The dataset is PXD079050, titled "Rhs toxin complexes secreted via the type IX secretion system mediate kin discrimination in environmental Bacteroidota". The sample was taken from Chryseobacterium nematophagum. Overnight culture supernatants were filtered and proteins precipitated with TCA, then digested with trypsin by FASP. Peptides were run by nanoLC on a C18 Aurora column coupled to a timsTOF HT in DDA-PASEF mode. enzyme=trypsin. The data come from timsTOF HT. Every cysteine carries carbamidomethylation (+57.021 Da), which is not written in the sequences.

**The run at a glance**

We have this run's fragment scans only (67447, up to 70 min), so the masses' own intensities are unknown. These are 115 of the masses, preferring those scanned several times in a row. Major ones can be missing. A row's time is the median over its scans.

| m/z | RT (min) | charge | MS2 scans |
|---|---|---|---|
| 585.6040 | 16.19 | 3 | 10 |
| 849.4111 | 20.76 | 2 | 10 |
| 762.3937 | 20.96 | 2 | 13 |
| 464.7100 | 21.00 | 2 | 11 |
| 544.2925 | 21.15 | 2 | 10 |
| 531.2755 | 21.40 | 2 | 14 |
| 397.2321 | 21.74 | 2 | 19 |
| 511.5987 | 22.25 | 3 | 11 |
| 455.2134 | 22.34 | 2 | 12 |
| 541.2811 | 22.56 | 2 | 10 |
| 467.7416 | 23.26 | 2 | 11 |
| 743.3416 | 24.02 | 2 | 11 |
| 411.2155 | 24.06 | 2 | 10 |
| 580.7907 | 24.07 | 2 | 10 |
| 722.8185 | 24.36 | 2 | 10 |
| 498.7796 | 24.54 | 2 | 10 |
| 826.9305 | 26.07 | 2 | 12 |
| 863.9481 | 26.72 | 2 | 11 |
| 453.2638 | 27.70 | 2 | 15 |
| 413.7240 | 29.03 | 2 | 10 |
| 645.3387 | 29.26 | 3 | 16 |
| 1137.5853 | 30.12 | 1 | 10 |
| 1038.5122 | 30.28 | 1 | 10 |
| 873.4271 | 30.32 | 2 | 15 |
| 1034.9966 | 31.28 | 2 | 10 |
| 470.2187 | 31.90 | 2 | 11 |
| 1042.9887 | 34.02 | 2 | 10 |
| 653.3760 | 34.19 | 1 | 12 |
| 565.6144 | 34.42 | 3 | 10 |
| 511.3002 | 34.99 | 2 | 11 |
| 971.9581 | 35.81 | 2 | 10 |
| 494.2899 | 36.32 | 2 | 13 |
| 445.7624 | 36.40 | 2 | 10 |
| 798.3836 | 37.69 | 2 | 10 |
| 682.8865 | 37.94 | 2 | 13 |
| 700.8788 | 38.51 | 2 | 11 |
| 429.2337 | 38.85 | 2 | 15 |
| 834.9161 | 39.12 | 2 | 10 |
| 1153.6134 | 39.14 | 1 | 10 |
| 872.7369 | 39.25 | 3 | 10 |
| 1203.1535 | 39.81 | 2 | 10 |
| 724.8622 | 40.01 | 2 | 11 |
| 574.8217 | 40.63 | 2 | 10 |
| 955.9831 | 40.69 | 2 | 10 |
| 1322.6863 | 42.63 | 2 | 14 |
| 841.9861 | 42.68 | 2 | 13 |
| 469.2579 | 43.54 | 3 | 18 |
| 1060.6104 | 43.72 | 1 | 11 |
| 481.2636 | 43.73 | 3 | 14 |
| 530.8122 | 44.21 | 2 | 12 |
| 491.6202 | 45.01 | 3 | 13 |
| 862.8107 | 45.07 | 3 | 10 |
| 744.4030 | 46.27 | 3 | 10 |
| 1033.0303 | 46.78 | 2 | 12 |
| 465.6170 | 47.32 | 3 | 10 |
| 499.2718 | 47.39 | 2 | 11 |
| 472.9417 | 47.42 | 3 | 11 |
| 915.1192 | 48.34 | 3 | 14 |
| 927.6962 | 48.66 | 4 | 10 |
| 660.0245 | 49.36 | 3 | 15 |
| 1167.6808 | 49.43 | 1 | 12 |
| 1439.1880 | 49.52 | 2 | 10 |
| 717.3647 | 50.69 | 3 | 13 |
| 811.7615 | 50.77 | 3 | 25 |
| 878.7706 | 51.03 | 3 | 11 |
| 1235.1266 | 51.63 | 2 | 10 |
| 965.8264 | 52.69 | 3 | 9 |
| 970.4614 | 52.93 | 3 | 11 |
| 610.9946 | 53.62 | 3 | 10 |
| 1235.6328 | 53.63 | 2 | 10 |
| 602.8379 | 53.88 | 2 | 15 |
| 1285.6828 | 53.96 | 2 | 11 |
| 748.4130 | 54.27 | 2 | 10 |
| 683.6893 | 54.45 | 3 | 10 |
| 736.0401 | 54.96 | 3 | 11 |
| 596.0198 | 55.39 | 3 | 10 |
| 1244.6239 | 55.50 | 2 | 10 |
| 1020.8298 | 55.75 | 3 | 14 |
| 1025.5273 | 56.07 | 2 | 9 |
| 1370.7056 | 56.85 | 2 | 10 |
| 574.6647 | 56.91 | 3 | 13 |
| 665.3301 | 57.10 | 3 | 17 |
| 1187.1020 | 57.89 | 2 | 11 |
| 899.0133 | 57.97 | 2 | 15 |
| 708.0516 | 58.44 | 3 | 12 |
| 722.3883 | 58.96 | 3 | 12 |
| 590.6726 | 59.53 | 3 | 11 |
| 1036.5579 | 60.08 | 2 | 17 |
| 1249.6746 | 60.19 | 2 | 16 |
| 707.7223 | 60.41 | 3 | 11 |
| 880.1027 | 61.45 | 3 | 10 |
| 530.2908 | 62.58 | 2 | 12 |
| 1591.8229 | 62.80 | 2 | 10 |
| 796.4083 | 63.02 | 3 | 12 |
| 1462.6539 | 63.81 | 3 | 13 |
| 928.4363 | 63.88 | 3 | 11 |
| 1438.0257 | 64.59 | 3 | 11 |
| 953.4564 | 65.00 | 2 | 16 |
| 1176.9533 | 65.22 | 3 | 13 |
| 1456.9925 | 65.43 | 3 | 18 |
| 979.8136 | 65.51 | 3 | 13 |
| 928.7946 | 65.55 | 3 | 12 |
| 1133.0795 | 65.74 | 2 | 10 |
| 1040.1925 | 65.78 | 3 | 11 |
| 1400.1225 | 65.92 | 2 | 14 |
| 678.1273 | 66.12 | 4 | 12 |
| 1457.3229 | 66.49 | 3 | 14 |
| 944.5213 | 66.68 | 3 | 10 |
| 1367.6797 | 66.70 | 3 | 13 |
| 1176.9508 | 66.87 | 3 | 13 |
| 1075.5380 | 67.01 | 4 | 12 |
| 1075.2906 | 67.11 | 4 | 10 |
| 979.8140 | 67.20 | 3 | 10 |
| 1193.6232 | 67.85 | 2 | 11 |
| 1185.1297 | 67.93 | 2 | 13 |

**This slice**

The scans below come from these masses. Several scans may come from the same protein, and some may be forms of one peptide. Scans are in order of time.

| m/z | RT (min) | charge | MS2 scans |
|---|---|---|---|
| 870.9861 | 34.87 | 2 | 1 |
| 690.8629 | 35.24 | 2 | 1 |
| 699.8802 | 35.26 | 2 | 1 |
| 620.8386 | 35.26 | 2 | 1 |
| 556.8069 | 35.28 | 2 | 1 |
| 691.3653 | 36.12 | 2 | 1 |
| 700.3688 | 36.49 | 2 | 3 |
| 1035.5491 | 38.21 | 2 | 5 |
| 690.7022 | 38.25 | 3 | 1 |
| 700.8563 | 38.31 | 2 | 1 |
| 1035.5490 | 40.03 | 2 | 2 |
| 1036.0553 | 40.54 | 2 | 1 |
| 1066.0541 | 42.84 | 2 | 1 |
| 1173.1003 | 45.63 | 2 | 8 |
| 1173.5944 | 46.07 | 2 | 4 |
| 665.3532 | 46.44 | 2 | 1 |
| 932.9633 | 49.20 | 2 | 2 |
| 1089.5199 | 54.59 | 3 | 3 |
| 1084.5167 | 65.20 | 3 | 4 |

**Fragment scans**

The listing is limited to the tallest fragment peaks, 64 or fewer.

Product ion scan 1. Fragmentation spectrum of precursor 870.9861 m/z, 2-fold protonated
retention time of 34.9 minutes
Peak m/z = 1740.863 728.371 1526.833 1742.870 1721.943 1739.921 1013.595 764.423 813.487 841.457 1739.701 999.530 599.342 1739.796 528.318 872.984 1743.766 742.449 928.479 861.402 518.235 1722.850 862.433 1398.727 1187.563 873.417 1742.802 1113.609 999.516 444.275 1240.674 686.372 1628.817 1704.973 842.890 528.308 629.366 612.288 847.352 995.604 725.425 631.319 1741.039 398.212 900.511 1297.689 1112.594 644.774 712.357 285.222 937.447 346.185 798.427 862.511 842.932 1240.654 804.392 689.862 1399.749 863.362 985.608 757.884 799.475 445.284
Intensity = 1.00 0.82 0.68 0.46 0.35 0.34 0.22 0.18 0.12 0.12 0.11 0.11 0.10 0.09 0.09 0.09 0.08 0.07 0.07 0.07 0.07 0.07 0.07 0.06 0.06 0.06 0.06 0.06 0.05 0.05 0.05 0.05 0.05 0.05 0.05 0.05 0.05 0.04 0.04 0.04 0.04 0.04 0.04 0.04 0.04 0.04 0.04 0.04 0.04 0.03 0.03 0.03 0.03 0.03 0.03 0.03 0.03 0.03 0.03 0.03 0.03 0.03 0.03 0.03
Call: TIKTGQLASIPIGDNGR (99%)
Source protein: Thiol-activated cytolysin (D1632_04110, A0A3M7LGC3)
Fragment ions:
728.371 y7
1526.833 y15
1013.595 b10
813.487 b8
841.457 y8
742.449 b7
928.479 y9
518.235 y5
1398.727 y14
999.516 y10
444.275 b4
1240.674 y12
629.366 b6
995.604 b10-18
725.425 b7-17
631.319 y6
900.511 b9
1297.689 y13
1112.594 y11
346.185 y3
985.608 a10

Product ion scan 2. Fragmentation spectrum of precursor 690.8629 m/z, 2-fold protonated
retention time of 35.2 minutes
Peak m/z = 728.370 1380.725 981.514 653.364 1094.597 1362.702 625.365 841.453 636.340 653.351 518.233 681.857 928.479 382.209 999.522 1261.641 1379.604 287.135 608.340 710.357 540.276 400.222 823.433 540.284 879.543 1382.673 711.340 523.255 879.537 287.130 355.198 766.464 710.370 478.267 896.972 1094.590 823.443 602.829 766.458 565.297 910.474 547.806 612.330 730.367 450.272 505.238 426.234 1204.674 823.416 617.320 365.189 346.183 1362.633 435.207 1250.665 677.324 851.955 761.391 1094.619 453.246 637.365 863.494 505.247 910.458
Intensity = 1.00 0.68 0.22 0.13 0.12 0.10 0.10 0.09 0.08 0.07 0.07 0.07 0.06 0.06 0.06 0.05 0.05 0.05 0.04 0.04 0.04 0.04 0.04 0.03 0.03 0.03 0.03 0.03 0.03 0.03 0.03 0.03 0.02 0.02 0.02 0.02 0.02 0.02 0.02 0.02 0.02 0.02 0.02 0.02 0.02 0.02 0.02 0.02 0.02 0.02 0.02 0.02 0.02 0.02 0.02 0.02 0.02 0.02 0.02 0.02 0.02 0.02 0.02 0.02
Compared with scan 1, this peptide measures about 360.25 Da lighter. The peaks in common include that scan's y3, y5, y7 and y8. Moved by the same mass: scan 1's b9 to 540.276 (b6 here), b10 to 653.364 (b7 here).
Call: TGQLAS(-18.01)IPIGDNGR (55%)
Source protein: Thiol-activated cytolysin (D1632_04110, A0A3M7LGC3), if the peptide is right
Fragment ions:
728.370 y7
1380.725 precursor
981.514 y10
653.364 b7
1094.597 y11
625.365 a7
841.453 y8
636.340 b7-17
518.233 y5
681.857 precursor-18^2
382.209 b4-18
287.135 b3
710.357 y7-18
540.276 b6
400.222 b4
711.340 y7-17
523.255 b6-17
823.443 y8-18
602.829 y12-18^2
910.474 y9
547.806 y11^2
346.183 y3
453.246 b5-18
863.494 b9

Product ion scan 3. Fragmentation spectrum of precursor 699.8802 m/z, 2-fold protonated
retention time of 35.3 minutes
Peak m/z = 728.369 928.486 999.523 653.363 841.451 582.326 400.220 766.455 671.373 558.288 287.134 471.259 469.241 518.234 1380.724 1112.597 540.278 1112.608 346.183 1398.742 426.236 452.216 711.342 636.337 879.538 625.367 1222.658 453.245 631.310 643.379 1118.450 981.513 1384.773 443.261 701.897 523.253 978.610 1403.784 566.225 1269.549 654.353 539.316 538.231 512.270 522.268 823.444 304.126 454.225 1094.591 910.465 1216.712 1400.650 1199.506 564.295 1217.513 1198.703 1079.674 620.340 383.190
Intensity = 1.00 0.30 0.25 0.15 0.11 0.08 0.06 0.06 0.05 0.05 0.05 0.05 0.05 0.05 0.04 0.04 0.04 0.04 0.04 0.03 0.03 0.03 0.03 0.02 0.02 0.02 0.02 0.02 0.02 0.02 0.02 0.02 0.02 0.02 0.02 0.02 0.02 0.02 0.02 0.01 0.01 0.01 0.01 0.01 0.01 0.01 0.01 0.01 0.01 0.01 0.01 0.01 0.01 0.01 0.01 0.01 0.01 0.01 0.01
Relative to scan 1, the neutral mass is about 342.21 Da lighter. Recurring here: that scan's y3, y5, y6, y7, y8, y9, y10 and y11. Shifted by that mass: that scan's b9 to 558.288 (b6 here), b10 to 671.373 (b7 here).
Call: TGQLASIPIGDNGR (90%)
Source protein: Thiol-activated cytolysin (D1632_04110, A0A3M7LGC3)
Fragment ions:
728.369 y7
928.486 y9
999.523 y10
653.363 b7-18
841.451 y8
400.220 b4
671.373 b7
558.288 b6
287.134 b3
471.259 b5
518.234 y5
540.278 b6-18
1112.608 y11
346.183 y3
1398.742 precursor
711.342 y7-17
1222.658 y12-18
453.245 b5-18
631.310 y6
643.379 a7
981.513 y10-18
443.261 a5
654.353 b7-17
823.444 y8-18
454.225 b5-17
1094.591 y11-18
910.465 y9-18
383.190 b4-17

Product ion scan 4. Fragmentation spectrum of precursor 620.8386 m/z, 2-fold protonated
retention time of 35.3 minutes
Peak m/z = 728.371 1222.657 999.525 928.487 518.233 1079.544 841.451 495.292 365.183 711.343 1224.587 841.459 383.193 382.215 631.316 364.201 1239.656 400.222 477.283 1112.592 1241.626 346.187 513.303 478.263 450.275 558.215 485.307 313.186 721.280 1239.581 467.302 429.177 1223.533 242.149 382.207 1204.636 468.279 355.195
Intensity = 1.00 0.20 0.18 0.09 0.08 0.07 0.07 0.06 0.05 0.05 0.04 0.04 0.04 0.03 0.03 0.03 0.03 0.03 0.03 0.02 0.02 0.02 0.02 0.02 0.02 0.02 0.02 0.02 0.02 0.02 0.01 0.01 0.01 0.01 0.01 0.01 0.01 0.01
Relative to scan 3, this peptide measures about 158.08 Da lighter. The peaks in common include that scan's y3, y5, y6, y7, y8, y9, y10 and y11. Shifted by that mass: scan 3's b7 to 513.303 (b5 here).
Call: QLASIPIGDNGR (99%)
Source protein: Thiol-activated cytolysin (D1632_04110, A0A3M7LGC3)
Fragment ions:
728.371 y7
999.525 y10
928.487 y9
518.233 y5
841.451 y8
495.292 b5-18
711.343 y7-17
383.193 b4-17
631.316 y6
400.222 b4
1112.592 y11
346.187 y3
513.303 b5
485.307 a5
313.186 b3
242.149 b2
382.207 b4-18

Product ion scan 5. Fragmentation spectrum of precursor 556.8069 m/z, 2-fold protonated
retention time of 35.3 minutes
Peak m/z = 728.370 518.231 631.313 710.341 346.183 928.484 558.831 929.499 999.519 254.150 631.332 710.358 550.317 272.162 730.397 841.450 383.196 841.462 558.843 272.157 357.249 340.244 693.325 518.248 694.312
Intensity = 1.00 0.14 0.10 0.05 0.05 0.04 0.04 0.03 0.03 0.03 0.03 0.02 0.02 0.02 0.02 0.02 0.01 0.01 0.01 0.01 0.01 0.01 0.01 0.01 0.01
Compared with scan 4, this peptide measures about 128.06 Da lighter. Shared peaks include scan 4's y3, y5, y6, y7, y8, y9 and y10. Moved by the same mass: that scan's b4 to 272.162 (b3 here).
Call: LASIPIGDNGR (99%)
Source protein: Thiol-activated cytolysin (D1632_04110, A0A3M7LGC3)
Fragment ions:
728.370 y7
518.231 y5
631.313 y6
346.183 y3
928.484 y9
999.519 y10
254.150 b3-18
710.358 y7-18
272.162 b3
841.450 y8

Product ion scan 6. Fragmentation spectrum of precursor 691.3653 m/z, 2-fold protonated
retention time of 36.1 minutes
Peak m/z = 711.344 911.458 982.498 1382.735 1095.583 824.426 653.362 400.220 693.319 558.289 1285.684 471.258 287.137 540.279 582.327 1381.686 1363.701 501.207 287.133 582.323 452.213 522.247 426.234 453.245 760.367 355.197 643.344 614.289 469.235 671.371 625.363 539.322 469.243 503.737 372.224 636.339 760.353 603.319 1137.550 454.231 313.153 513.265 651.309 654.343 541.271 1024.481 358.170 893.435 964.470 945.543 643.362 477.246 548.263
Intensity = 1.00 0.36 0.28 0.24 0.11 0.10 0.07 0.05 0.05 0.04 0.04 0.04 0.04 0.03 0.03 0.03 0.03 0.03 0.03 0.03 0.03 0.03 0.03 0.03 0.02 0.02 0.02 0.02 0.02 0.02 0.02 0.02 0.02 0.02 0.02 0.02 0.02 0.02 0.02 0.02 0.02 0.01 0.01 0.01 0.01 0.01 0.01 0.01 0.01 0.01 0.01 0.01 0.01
Against scan 3, this peptide measures about 17.03 Da lighter. Recurring here: that scan's b3, b4, b5, b6 and b7. Shifted by that mass: scan 3's y5 to 501.207, y6 to 614.289, y7 to 711.344, y8 to 824.426, y9 to 911.458.
Call: TGQLASIPIGDN(-17.03)GR (70%)
Source protein: Thiol-activated cytolysin (D1632_04110, A0A3M7LGC3), if the peptide is right
Fragment ions:
711.344 y7
911.458 y9
982.498 y10
1095.583 y11
824.426 y8
653.362 b7-18
400.220 b4
558.289 b6
471.258 b5
287.137 b3
540.279 b6-18
501.207 y5
453.245 b5-18
614.289 y6
671.371 b7
372.224 a4
603.319 y12-18^2
454.231 b5-17
654.343 b7-17

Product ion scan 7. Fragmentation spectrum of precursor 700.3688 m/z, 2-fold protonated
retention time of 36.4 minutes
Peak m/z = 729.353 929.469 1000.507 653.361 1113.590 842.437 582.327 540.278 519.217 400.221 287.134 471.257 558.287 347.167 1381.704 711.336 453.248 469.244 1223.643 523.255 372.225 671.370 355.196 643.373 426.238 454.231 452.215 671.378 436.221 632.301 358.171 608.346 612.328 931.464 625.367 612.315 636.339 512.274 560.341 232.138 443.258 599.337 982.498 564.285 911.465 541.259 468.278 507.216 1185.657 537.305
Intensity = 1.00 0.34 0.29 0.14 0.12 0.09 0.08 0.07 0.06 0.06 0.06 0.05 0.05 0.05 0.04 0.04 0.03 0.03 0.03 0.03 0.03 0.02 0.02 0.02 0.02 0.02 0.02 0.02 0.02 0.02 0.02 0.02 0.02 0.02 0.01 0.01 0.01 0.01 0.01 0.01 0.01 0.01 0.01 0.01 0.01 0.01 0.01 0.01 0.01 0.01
Relative to scan 3, this peptide measures about 0.98 Da heavier. Shared peaks include scan 3's b3, b4, b5, b6 and b7. Shifted by that mass: that scan's y3 to 347.167, y5 to 519.217, y6 to 632.301, y7 to 729.353, y8 to 842.437.
Call: TGQLASIPIGDN(+0.98)GR (98%)
Source protein: Thiol-activated cytolysin (D1632_04110, A0A3M7LGC3)
Fragment ions:
729.353 y7
929.469 y9
1000.507 y10
653.361 b7-18
1113.590 y11
842.437 y8
540.278 b6-18
519.217 y5
400.221 b4
287.134 b3
471.257 b5
558.287 b6
347.167 y3
711.336 y7-18
453.248 b5-18
1223.643 y12-18
372.225 a4
671.370 b7
643.373 a7
454.231 b5-17
632.301 y6
612.328 y12-18^2
232.138 y2
443.258 a5
982.498 y10-18
911.465 y9-18
541.259 b6-17

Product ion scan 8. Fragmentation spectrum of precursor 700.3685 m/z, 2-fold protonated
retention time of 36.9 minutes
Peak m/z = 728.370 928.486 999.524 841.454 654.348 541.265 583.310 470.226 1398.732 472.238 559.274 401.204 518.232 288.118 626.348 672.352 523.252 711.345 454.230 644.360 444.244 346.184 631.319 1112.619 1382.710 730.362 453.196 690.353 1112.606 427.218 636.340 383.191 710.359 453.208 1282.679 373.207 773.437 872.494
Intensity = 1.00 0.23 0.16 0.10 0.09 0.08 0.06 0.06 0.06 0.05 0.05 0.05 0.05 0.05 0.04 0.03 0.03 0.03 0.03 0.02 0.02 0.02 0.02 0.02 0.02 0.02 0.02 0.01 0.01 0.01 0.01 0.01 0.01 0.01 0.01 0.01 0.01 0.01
Compared with scan 3, the neutral mass is about 0.98 Da heavier. Shared peaks include that scan's y3, y5, y6, y7, y8, y9, y10 and y11. Moved by the same mass: scan 3's b3 to 288.118, b4 to 401.204, b5 to 472.238, b6 to 559.274, b7 to 672.352.
Call: TGQ(+0.98)LASIPIGDNGR (95%)
Source protein: Thiol-activated cytolysin (D1632_04110, A0A3M7LGC3)
Fragment ions:
728.370 y7
928.486 y9
999.524 y10
841.454 y8
654.348 b7-18
541.265 b6-18
472.238 b5
559.274 b6
401.204 b4
518.232 y5
288.118 b3
672.352 b7
711.345 y7-17
454.230 b5-18
644.360 a7
444.244 a5
346.184 y3
631.319 y6
1112.606 y11
383.191 b4-18
710.359 y7-18
373.207 a4

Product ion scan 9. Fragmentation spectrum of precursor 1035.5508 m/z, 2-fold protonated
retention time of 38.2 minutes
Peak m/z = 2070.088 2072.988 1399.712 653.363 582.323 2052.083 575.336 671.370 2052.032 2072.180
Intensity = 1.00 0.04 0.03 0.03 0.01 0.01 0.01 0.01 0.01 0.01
Call: TGQLASIPIGDN(+0.98)GRNSIEVK (35%); else TGQLASIPIGDNGRN(+0.98)SIEVK (20%)
The peaks do not settle the modification site.
Source protein: Thiol-activated cytolysin (D1632_04110, A0A3M7LGC3), if the peptide is right
Fragment ions for the leading candidate:
2070.088 precursor
1399.712 y13
653.363 b7-18
575.336 y5
671.370 b7

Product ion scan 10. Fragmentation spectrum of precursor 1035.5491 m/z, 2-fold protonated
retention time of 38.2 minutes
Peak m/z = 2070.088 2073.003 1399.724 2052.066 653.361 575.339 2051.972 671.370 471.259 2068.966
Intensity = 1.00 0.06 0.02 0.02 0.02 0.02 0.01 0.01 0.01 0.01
Call: TGQLASIPIGDN(+0.98)GRNSIEVK (25%); else TGQLASIPIGDNGRN(+0.98)SIEVK (15%)
The peaks do not settle the modification site.
Source protein: Thiol-activated cytolysin (D1632_04110, A0A3M7LGC3), if the peptide is right
Fragment ions for the leading candidate:
2070.088 precursor
1399.724 y13
653.361 b7-18
575.339 y5
671.370 b7
471.259 b5

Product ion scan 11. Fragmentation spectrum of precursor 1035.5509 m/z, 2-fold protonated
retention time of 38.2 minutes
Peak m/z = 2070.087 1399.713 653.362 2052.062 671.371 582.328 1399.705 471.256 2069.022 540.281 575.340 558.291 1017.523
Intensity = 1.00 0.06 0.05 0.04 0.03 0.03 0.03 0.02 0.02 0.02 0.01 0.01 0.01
Against scan 7, this peptide measures about 670.36 Da heavier. The peaks in common include that scan's b5, b6 and b7. Moved by the same mass: scan 7's y3 to 1017.523 (y9 here), y7 to 1399.713 (y13 here).
Call: TGQLASIPIGDN(+0.98)GRNSIEVK (55%); else TGQLASIPIGDNGRN(+0.98)SIEVK (30%)
The peaks do not settle the modification site.
Source protein: Thiol-activated cytolysin (D1632_04110, A0A3M7LGC3)
Fragment ions for the leading candidate:
2070.087 precursor
1399.713 y13
653.362 b7-18
671.371 b7
471.256 b5
540.281 b6-18
575.340 y5
558.291 b6
1017.523 y9

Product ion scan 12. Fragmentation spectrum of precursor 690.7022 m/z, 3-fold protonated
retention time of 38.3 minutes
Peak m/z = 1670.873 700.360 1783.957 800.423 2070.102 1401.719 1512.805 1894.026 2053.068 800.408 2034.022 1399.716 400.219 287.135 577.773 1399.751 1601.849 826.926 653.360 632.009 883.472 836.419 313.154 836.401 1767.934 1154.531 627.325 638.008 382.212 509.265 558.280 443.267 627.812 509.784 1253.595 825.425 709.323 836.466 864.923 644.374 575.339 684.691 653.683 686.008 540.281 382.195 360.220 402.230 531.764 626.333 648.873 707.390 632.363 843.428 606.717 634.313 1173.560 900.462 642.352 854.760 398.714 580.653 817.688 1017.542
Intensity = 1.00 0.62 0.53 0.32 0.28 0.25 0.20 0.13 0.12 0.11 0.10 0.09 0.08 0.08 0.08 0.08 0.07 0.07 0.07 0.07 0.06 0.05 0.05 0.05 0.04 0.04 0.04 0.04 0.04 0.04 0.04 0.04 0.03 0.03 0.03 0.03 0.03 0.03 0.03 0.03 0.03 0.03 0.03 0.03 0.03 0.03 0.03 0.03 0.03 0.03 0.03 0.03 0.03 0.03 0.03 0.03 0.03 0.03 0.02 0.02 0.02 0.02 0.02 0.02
Relative to scan 7, this peptide measures about 670.36 Da heavier. Recurring here: that scan's b3, b4 and b6. Moved by the same mass: scan 7's y3 to 1017.542 (y9 here), y7 to 1399.716 (y13 here), y8 to 1512.805 (y14 here), y10 to 1670.873 (y16 here), y11 to 1783.957 (y17 here).
Call: TGQLASIPIGDN(+0.98)GRNSIEVK (60%); else TGQLASIPIGDNGRN(+0.98)SIEVK (25%)
The peaks do not settle the modification site.
Source protein: Thiol-activated cytolysin (D1632_04110, A0A3M7LGC3)
Fragment ions for the leading candidate:
1670.873 y16
700.360 y13^2
1783.957 y17
800.423 y15^2
1512.805 y14
1894.026 y18-18
1399.716 y13
400.219 b4
287.135 b3
826.926 y16-18^2
653.360 b7-18
883.472 y17-18^2
638.008 y18^3
382.212 b4-18
509.265 y9^2
558.280 b6
575.339 y5
684.691 precursor-18^3
540.281 b6-18
1017.542 y9

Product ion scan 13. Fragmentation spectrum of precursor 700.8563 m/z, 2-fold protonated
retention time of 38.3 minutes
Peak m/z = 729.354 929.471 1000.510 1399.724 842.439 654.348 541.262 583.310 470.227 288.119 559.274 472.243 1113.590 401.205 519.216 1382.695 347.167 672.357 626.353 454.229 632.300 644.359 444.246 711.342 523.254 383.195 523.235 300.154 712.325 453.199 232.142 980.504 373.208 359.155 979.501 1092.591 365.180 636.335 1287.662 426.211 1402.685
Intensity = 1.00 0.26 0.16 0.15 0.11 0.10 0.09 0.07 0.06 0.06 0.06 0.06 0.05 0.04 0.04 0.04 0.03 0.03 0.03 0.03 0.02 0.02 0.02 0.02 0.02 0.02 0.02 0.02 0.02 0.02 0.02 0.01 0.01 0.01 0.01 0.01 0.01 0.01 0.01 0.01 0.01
Relative to scan 7, this peptide measures about 0.98 Da heavier. Recurring here: scan 7's y3, y5, y6, y7, y8, y9, y10 and y11. Moved by the same mass: that scan's b4 to 401.205, b5 to 472.243, b6 to 559.274, b7 to 672.357.
Call: TGQ(+0.98)LASIPIGDN(+0.98)GR (95%)
Source protein: Thiol-activated cytolysin (D1632_04110, A0A3M7LGC3)
Fragment ions:
729.354 y7
929.471 y9
1000.510 y10
842.439 y8
654.348 b7-18
541.262 b6-18
288.119 b3
559.274 b6
472.243 b5
1113.590 y11
401.205 b4
519.216 y5
347.167 y3
672.357 b7
454.229 b5-18
632.300 y6
644.359 a7
444.246 a5
711.342 y7-18
383.195 b4-18
300.154 internal-GQ(+0.98)L
712.325 y7-17
232.142 y2
373.208 a4
365.180 y7^2

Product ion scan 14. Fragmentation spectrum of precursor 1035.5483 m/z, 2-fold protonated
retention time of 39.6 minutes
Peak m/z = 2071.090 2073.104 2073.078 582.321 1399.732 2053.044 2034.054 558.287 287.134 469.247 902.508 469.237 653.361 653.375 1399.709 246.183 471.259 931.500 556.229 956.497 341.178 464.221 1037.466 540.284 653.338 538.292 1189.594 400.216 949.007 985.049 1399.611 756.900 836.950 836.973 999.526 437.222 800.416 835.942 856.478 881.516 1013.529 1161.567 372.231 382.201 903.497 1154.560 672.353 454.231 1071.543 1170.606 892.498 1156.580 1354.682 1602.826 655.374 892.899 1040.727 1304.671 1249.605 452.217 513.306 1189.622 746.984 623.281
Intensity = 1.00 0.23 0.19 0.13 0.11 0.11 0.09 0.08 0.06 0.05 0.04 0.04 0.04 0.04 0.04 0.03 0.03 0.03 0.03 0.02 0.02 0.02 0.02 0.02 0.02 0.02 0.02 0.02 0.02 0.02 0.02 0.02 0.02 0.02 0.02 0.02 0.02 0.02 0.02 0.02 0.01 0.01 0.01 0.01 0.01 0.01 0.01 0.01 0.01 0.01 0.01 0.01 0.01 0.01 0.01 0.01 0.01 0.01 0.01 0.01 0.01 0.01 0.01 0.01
Compared with scan 7, this peptide measures about 670.36 Da heavier. Recurring here: scan 7's b3, b4, b5 and b6. Moved by the same mass: that scan's y2 to 902.508 (y8 here), y5 to 1189.594 (y11 here), y7 to 1399.709 (y13 here).
Call: TGQLASIPIGDN(+0.98)GRNSIEVK (80%)
Source protein: Thiol-activated cytolysin (D1632_04110, A0A3M7LGC3), if the peptide is right
Fragment ions:
558.287 b6
287.134 b3
902.508 y8
653.361 b7-18
1399.709 y13
246.183 y2
471.259 b5
956.497 y18^2
540.284 b6-18
1189.594 y11
400.216 b4
756.900 y14^2
999.526 y9-18
800.416 y15^2
835.942 y16^2
881.516 b9
672.353 y6-17
454.231 b5-17
892.498 y17^2

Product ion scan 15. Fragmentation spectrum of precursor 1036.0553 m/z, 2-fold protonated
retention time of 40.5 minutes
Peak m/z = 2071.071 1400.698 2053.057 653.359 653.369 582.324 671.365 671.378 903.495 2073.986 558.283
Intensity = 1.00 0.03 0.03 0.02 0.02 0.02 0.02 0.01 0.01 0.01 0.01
Call: TGQLASIPIGDNGRN(+0.98)SIEVK at M+1 (35%); else TGQLASIPIGDNGRNSIEVK at M+2 (15%); else TGQLASIPIGDN(+0.98)GRNSIEVK at M+1 (10%)
Either deamidation, or the instrument picked a heavier isotope.
Source protein: Thiol-activated cytolysin (D1632_04110, A0A3M7LGC3), if the peptide is right
Fragment ions for the leading candidate:
653.359 b7-18
671.378 b7
903.495 y8
558.283 b6

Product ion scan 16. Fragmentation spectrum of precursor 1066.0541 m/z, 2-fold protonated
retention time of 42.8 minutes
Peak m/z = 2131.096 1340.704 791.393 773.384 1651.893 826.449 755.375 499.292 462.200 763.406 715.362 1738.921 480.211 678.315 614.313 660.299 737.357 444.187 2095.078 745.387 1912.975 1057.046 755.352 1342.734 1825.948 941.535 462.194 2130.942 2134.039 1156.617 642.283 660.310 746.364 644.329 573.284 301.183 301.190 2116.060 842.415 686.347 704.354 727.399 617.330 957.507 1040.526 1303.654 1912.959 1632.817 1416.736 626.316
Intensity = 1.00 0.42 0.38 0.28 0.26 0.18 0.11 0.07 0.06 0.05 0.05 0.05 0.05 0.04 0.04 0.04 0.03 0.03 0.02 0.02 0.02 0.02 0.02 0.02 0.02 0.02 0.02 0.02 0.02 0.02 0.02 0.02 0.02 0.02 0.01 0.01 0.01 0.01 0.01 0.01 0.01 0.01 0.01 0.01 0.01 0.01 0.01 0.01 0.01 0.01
Call: AFSSSPTIPSSQLITDPTPGK (99%)
Source protein: Thiol-activated cytolysin (D1632_04110, A0A3M7LGC3)
Fragment ions:
2131.096 precursor
1340.704 y13
791.393 b8
773.384 b8-18
1651.893 y16
826.449 y16^2
499.292 y5
462.200 b5-18
715.362 y7
1738.921 y17
480.211 b5
678.315 b7
614.313 y6
660.299 b7-18
1912.975 y19
1057.046 precursor-18^2
1825.948 y18
941.535 y9
1156.617 y11
301.190 y3
727.399 y14^2
1303.654 b13
1632.817 b16
1416.736 b14

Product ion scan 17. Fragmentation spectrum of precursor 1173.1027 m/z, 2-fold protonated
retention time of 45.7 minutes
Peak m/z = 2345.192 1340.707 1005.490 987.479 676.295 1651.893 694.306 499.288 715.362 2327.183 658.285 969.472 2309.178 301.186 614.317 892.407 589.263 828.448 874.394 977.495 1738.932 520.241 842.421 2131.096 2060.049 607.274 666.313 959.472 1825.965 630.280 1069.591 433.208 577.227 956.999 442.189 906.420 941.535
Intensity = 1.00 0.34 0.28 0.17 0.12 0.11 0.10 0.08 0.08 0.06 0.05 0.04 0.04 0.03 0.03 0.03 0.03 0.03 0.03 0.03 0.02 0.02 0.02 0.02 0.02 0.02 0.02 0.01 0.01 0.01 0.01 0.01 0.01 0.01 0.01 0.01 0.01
Relative to scan 16, the neutral mass is about 214.10 Da heavier. The peaks in common include scan 16's y5, y6, y7, y9, y13, y16, y17 and y18. Shifted by that mass: that scan's b5 to 694.306 (b7 here), b7 to 892.407 (b9 here), b8 to 1005.490 (b10 here).
Call: VDAFSSSPTIPSSQLITDPTPGK (99%)
Source protein: Thiol-activated cytolysin (D1632_04110, A0A3M7LGC3)
Fragment ions:
2345.192 precursor
1340.707 y13
1005.490 b10
987.479 b10-18
676.295 b7-18
1651.893 y16
694.306 b7
499.288 y5
715.362 y7
301.186 y3
614.317 y6
892.407 b9
589.263 b6-18
828.448 y8
874.394 b9-18
977.495 a10
1738.932 y17
520.241 b5
2131.096 y21
2060.049 y20
607.274 b6
666.313 a7
1825.965 y18
1069.591 y10
433.208 b4
956.999 y19^2
941.535 y9

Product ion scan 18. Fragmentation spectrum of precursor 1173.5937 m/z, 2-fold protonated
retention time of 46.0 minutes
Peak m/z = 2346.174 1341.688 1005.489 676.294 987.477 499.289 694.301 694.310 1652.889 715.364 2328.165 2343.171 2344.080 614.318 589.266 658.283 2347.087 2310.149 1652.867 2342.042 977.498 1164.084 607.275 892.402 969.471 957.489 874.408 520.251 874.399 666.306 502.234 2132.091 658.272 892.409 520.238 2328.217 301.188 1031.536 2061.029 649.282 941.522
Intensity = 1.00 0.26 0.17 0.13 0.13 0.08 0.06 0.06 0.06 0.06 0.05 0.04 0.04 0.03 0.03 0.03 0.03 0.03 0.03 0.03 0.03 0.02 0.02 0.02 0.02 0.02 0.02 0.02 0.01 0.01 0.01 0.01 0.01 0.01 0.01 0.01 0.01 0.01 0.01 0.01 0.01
Against scan 17, the neutral mass is about 0.98 Da heavier. The peaks in common include that scan's b7, b9, b10, y3, y5, y6, y7 and y9. Moved by the same mass, divided by the ion's charge: scan 17's y13 to 1341.688, y16 to 1652.867, y19^2 to 957.489, y20 to 2061.029, y21 to 2132.091.
Call: VDAFSSSPTIPSSQ(+0.98)LITDPTPGK (95%)
Source protein: Thiol-activated cytolysin (D1632_04110, A0A3M7LGC3)
Fragment ions:
2346.174 precursor
1341.688 y13
1005.489 b10
676.294 b7-18
987.477 b10-18
499.289 y5
694.301 b7
715.364 y7
614.318 y6
589.266 b6-18
1652.867 y16
977.498 a10
607.275 b6
892.402 b9
957.489 y19^2
874.399 b9-18
666.306 a7
502.234 b5-18
2132.091 y21
520.238 b5
301.188 y3
2061.029 y20
941.522 y9

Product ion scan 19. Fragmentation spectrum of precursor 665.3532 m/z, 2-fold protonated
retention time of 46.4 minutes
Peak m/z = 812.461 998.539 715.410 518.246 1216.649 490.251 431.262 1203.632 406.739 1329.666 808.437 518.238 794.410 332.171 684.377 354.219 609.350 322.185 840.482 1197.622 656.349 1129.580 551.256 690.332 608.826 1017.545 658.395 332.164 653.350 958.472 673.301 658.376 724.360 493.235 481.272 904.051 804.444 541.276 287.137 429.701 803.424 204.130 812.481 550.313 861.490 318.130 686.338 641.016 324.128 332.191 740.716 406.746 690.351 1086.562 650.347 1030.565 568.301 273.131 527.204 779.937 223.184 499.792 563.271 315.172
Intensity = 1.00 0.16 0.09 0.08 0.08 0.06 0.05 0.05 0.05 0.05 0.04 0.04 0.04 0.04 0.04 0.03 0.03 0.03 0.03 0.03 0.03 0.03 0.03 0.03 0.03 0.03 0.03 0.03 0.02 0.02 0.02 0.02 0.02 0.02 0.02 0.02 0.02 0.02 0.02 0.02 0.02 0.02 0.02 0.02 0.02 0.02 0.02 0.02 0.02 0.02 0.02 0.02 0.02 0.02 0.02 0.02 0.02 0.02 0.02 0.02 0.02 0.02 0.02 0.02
Call: SLMWPGNIVQGK (99%)
Source protein: Thiol-activated cytolysin (D1632_04110, A0A3M7LGC3)
Fragment ions:
812.461 y8
998.539 y9
715.410 y7
518.246 b4
490.251 a4
431.262 y4
406.739 y8^2
656.349 precursor-18^2
1129.580 y10
658.395 y6
332.164 b3
318.130 internal-MW
332.191 y3
315.172 y3-17

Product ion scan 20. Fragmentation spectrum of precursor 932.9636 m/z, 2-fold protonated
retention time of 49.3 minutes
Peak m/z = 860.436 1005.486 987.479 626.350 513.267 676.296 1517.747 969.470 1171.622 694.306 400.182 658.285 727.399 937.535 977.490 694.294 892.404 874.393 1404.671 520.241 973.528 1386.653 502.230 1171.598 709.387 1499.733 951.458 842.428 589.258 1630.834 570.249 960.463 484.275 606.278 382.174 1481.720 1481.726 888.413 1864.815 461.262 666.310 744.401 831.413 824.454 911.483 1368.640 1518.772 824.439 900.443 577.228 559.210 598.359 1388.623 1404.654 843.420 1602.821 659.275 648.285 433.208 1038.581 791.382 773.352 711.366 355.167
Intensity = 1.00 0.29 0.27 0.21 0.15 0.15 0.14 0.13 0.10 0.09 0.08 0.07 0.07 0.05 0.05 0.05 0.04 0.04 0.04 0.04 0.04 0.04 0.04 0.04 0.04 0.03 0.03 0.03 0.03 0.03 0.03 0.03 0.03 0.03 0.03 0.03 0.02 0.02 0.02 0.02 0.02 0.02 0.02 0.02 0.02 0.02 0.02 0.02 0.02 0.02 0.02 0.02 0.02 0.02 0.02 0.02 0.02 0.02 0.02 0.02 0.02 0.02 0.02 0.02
Compared with scan 17, the neutral mass is about 480.28 Da lighter. Shared peaks include scan 17's b4, b5, b7, b9 and b10. Shifted by that mass: that scan's y9 to 461.262 (y4 here), y13 to 860.436 (y8 here), y16 to 1171.622 (y11 here).
Call: VDAFSSSPTIPSSQLITD (90%)
Source protein: Thiol-activated cytolysin (D1632_04110, A0A3M7LGC3)
Fragment ions:
860.436 y8
1005.486 b10
987.479 b10-18
626.350 internal-PSSQLI
513.267 internal-PSSQL
676.296 b7-18
1517.747 b15
1171.622 y11
694.306 b7
400.182 internal-PSSQ
977.490 a10
892.404 b9
874.393 b9-18
1404.671 b14
520.241 b5
973.528 y9
1386.653 b14-18
502.230 b5-18
1499.733 b15-18
842.428 y8-18
589.258 b6-18
1630.834 b16
461.262 y4
666.310 a7
843.420 y8-17
433.208 b4
773.352 b8-18

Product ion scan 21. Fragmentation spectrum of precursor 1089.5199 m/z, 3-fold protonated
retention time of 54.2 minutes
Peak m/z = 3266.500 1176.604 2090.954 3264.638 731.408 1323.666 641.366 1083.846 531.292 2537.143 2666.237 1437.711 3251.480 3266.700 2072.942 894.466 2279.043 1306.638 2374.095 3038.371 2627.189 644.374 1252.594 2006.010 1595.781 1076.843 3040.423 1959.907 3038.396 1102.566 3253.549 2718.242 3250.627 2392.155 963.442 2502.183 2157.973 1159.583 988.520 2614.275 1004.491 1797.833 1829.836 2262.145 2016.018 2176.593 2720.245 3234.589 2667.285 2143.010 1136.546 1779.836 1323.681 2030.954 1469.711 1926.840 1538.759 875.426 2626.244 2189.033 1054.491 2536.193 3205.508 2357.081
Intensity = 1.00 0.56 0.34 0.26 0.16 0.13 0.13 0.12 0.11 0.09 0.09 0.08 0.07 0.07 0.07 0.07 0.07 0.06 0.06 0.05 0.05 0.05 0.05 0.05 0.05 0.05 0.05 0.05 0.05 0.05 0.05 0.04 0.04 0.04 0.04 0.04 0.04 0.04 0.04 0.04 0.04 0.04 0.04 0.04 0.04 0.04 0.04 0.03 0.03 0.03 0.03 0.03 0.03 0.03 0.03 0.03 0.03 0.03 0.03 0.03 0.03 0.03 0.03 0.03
Call: VQTALQSM(+15.99)LNGFYDSGTNFPANYSIDIQR (99%)
Source protein: Thiol-activated cytolysin (D1632_04110, A0A3M7LGC3)
Fragment ions:
1176.604 y10
2090.954 b19
731.408 y6
1323.666 y11
641.366 b6
1083.846 precursor-17^3
531.292 y4
1437.711 y12
2072.942 b19-18
894.466 y7
2279.043 y20
1306.638 b12
2374.095 y21-18
644.374 y5
1595.781 y14
1102.566 b10
2718.242 b25-18
2392.155 y21
1159.583 b11
988.520 b9
1797.833 y16
1829.836 b17
1779.836 y16-18
1469.711 b13
1926.840 b18-17
1538.759 y13
875.426 b8
1054.491 y18^2
2536.193 b23

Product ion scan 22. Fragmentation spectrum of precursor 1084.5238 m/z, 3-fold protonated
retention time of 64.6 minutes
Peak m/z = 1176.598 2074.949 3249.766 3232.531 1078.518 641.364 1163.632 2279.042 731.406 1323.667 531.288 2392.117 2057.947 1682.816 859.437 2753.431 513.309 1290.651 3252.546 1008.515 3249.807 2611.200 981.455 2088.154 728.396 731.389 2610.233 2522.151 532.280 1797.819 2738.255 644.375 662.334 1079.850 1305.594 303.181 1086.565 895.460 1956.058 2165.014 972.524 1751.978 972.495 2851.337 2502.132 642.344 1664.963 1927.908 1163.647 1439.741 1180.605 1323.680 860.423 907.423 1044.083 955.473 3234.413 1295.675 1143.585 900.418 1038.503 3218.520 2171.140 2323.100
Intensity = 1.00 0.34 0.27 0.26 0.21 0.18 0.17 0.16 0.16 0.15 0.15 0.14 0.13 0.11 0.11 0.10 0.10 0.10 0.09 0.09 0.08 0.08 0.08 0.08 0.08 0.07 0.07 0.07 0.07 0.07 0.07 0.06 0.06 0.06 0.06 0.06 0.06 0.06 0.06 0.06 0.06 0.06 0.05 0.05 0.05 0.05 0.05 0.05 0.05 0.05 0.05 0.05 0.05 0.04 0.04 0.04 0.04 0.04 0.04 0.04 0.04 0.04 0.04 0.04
Call: VQTALQSMLNGFYDSGTNFPANYSIDIQR at M+1 (90%)
Source protein: Thiol-activated cytolysin (D1632_04110, A0A3M7LGC3)
Fragment ions:
1176.598 y10
2074.949 b19
1078.518 precursor-17^3
641.364 b6
2279.042 y20
731.406 y6
1323.667 y11
531.288 y4
2392.117 y21
2057.947 b19-17
1682.816 y15
859.437 b8
513.309 b5
1290.651 b12
1008.515 y8
728.396 b7
2610.233 y23
1797.819 y16
2738.255 y24
644.375 y5
662.334 y11^2
1305.594 y23^2
303.181 y2
1086.565 b10
2165.014 y19
972.524 b9
2851.337 y25
2502.132 b23-18
1927.908 b18
1143.585 b11

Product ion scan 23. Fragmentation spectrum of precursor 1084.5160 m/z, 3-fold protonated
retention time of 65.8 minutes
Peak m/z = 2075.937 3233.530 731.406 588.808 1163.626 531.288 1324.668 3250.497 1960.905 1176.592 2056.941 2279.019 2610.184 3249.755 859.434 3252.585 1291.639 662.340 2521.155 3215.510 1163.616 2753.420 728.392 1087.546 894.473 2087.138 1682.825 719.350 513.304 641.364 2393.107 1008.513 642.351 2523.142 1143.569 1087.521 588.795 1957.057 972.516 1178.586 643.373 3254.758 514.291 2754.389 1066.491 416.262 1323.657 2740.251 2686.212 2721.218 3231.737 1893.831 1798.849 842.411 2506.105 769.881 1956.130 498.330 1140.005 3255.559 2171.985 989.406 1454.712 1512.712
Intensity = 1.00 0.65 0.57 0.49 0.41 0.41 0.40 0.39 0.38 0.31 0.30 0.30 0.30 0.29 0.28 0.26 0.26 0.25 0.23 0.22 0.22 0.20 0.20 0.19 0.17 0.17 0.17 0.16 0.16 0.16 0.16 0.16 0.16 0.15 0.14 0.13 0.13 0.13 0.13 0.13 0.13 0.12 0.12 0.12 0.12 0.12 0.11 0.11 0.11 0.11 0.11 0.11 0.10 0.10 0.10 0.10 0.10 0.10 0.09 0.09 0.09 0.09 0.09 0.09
Compared with scan 21, the neutral mass is about 15.01 Da lighter. Recurring here: scan 21's b6, y4, y6, y7, y10 and y11. Shifted by that mass: that scan's b10 to 1087.546, b12 to 1291.639, b13 to 1454.712, b19 to 2075.937, b23 to 2521.155.
Call: VQTALQSMLN(+0.98)GFYDSGTNFPANYSIDIQR (98%)
Source protein: Thiol-activated cytolysin (D1632_04110, A0A3M7LGC3)
Fragment ions:
2075.937 b19
731.406 y6
588.808 y10^2
531.288 y4
1960.905 y17
1176.592 y10
859.434 b8
1291.639 b12
662.340 y11^2
2521.155 b23
728.392 b7
1087.546 b10
894.473 y7
1682.825 y15
719.350 y12^2
513.304 b5
641.364 b6
2393.107 y21
1008.513 y8
972.516 b9
416.262 y3
1323.657 y11
2721.218 b25
842.411 b8-17
2506.105 y22-18
769.881 y13^2
1454.712 b13
1512.712 y27^2

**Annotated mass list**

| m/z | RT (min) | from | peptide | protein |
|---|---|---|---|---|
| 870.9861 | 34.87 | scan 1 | TIKTGQLASIPIGDNGR | Thiol-activated cytolysin (A0A3M7LGC3) |
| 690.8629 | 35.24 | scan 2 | TGQLAS(-18.01)IPIGDNGR (uncertain) | Thiol-activated cytolysin (A0A3M7LGC3), if the peptide is right |
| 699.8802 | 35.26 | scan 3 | TGQLASIPIGDNGR | Thiol-activated cytolysin (A0A3M7LGC3) |
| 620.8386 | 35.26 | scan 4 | QLASIPIGDNGR | Thiol-activated cytolysin (A0A3M7LGC3) |
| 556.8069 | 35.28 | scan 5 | LASIPIGDNGR | Thiol-activated cytolysin (A0A3M7LGC3) |
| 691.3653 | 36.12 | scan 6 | TGQLASIPIGDN(-17.03)GR (uncertain) | Thiol-activated cytolysin (A0A3M7LGC3), if the peptide is right |
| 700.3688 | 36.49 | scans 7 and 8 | TGQLASIPIGDN(+0.98)GR | Thiol-activated cytolysin (A0A3M7LGC3) |
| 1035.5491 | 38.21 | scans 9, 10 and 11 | TGQLASIPIGDN(+0.98)GRNSIEVK (site uncertain) | Thiol-activated cytolysin (A0A3M7LGC3) |
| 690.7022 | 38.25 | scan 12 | TGQLASIPIGDN(+0.98)GRNSIEVK (site uncertain) | Thiol-activated cytolysin (A0A3M7LGC3) |
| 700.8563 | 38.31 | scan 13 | TGQ(+0.98)LASIPIGDN(+0.98)GR | Thiol-activated cytolysin (A0A3M7LGC3) |
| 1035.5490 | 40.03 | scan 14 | TGQLASIPIGDN(+0.98)GRNSIEVK (uncertain) | Thiol-activated cytolysin (A0A3M7LGC3), if the peptide is right |
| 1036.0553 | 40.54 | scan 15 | TGQLASIPIGDNGRN(+0.98)SIEVK at M+1 (only a guess) | Thiol-activated cytolysin (A0A3M7LGC3), if the peptide is right |
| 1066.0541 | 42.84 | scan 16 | AFSSSPTIPSSQLITDPTPGK | Thiol-activated cytolysin (A0A3M7LGC3) |
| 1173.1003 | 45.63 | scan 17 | VDAFSSSPTIPSSQLITDPTPGK | Thiol-activated cytolysin (A0A3M7LGC3) |
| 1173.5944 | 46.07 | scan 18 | VDAFSSSPTIPSSQ(+0.98)LITDPTPGK | Thiol-activated cytolysin (A0A3M7LGC3) |
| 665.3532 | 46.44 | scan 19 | SLMWPGNIVQGK | Thiol-activated cytolysin (A0A3M7LGC3) |
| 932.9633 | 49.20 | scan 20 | VDAFSSSPTIPSSQLITD | Thiol-activated cytolysin (A0A3M7LGC3) |
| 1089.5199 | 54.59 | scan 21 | VQTALQSM(+15.99)LNGFYDSGTNFPANYSIDIQR | Thiol-activated cytolysin (A0A3M7LGC3) |
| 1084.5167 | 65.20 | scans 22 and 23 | VQTALQSMLN(+0.98)GFYDSGTNFPANYSIDIQR | Thiol-activated cytolysin (A0A3M7LGC3) |

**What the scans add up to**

- Scans 1, 3, 4, 5, 7, 8, 11, 12, 13, 16, 17, 18, 19, 20, 21, 22 and 23: 10 peptides of Thiol-activated cytolysin (D1632_04110, A0A3M7LGC3). These scans cover residues 89-175 of its 535 residues. Scans 2, 6, 9, 10, 14 and 15 may belong here too.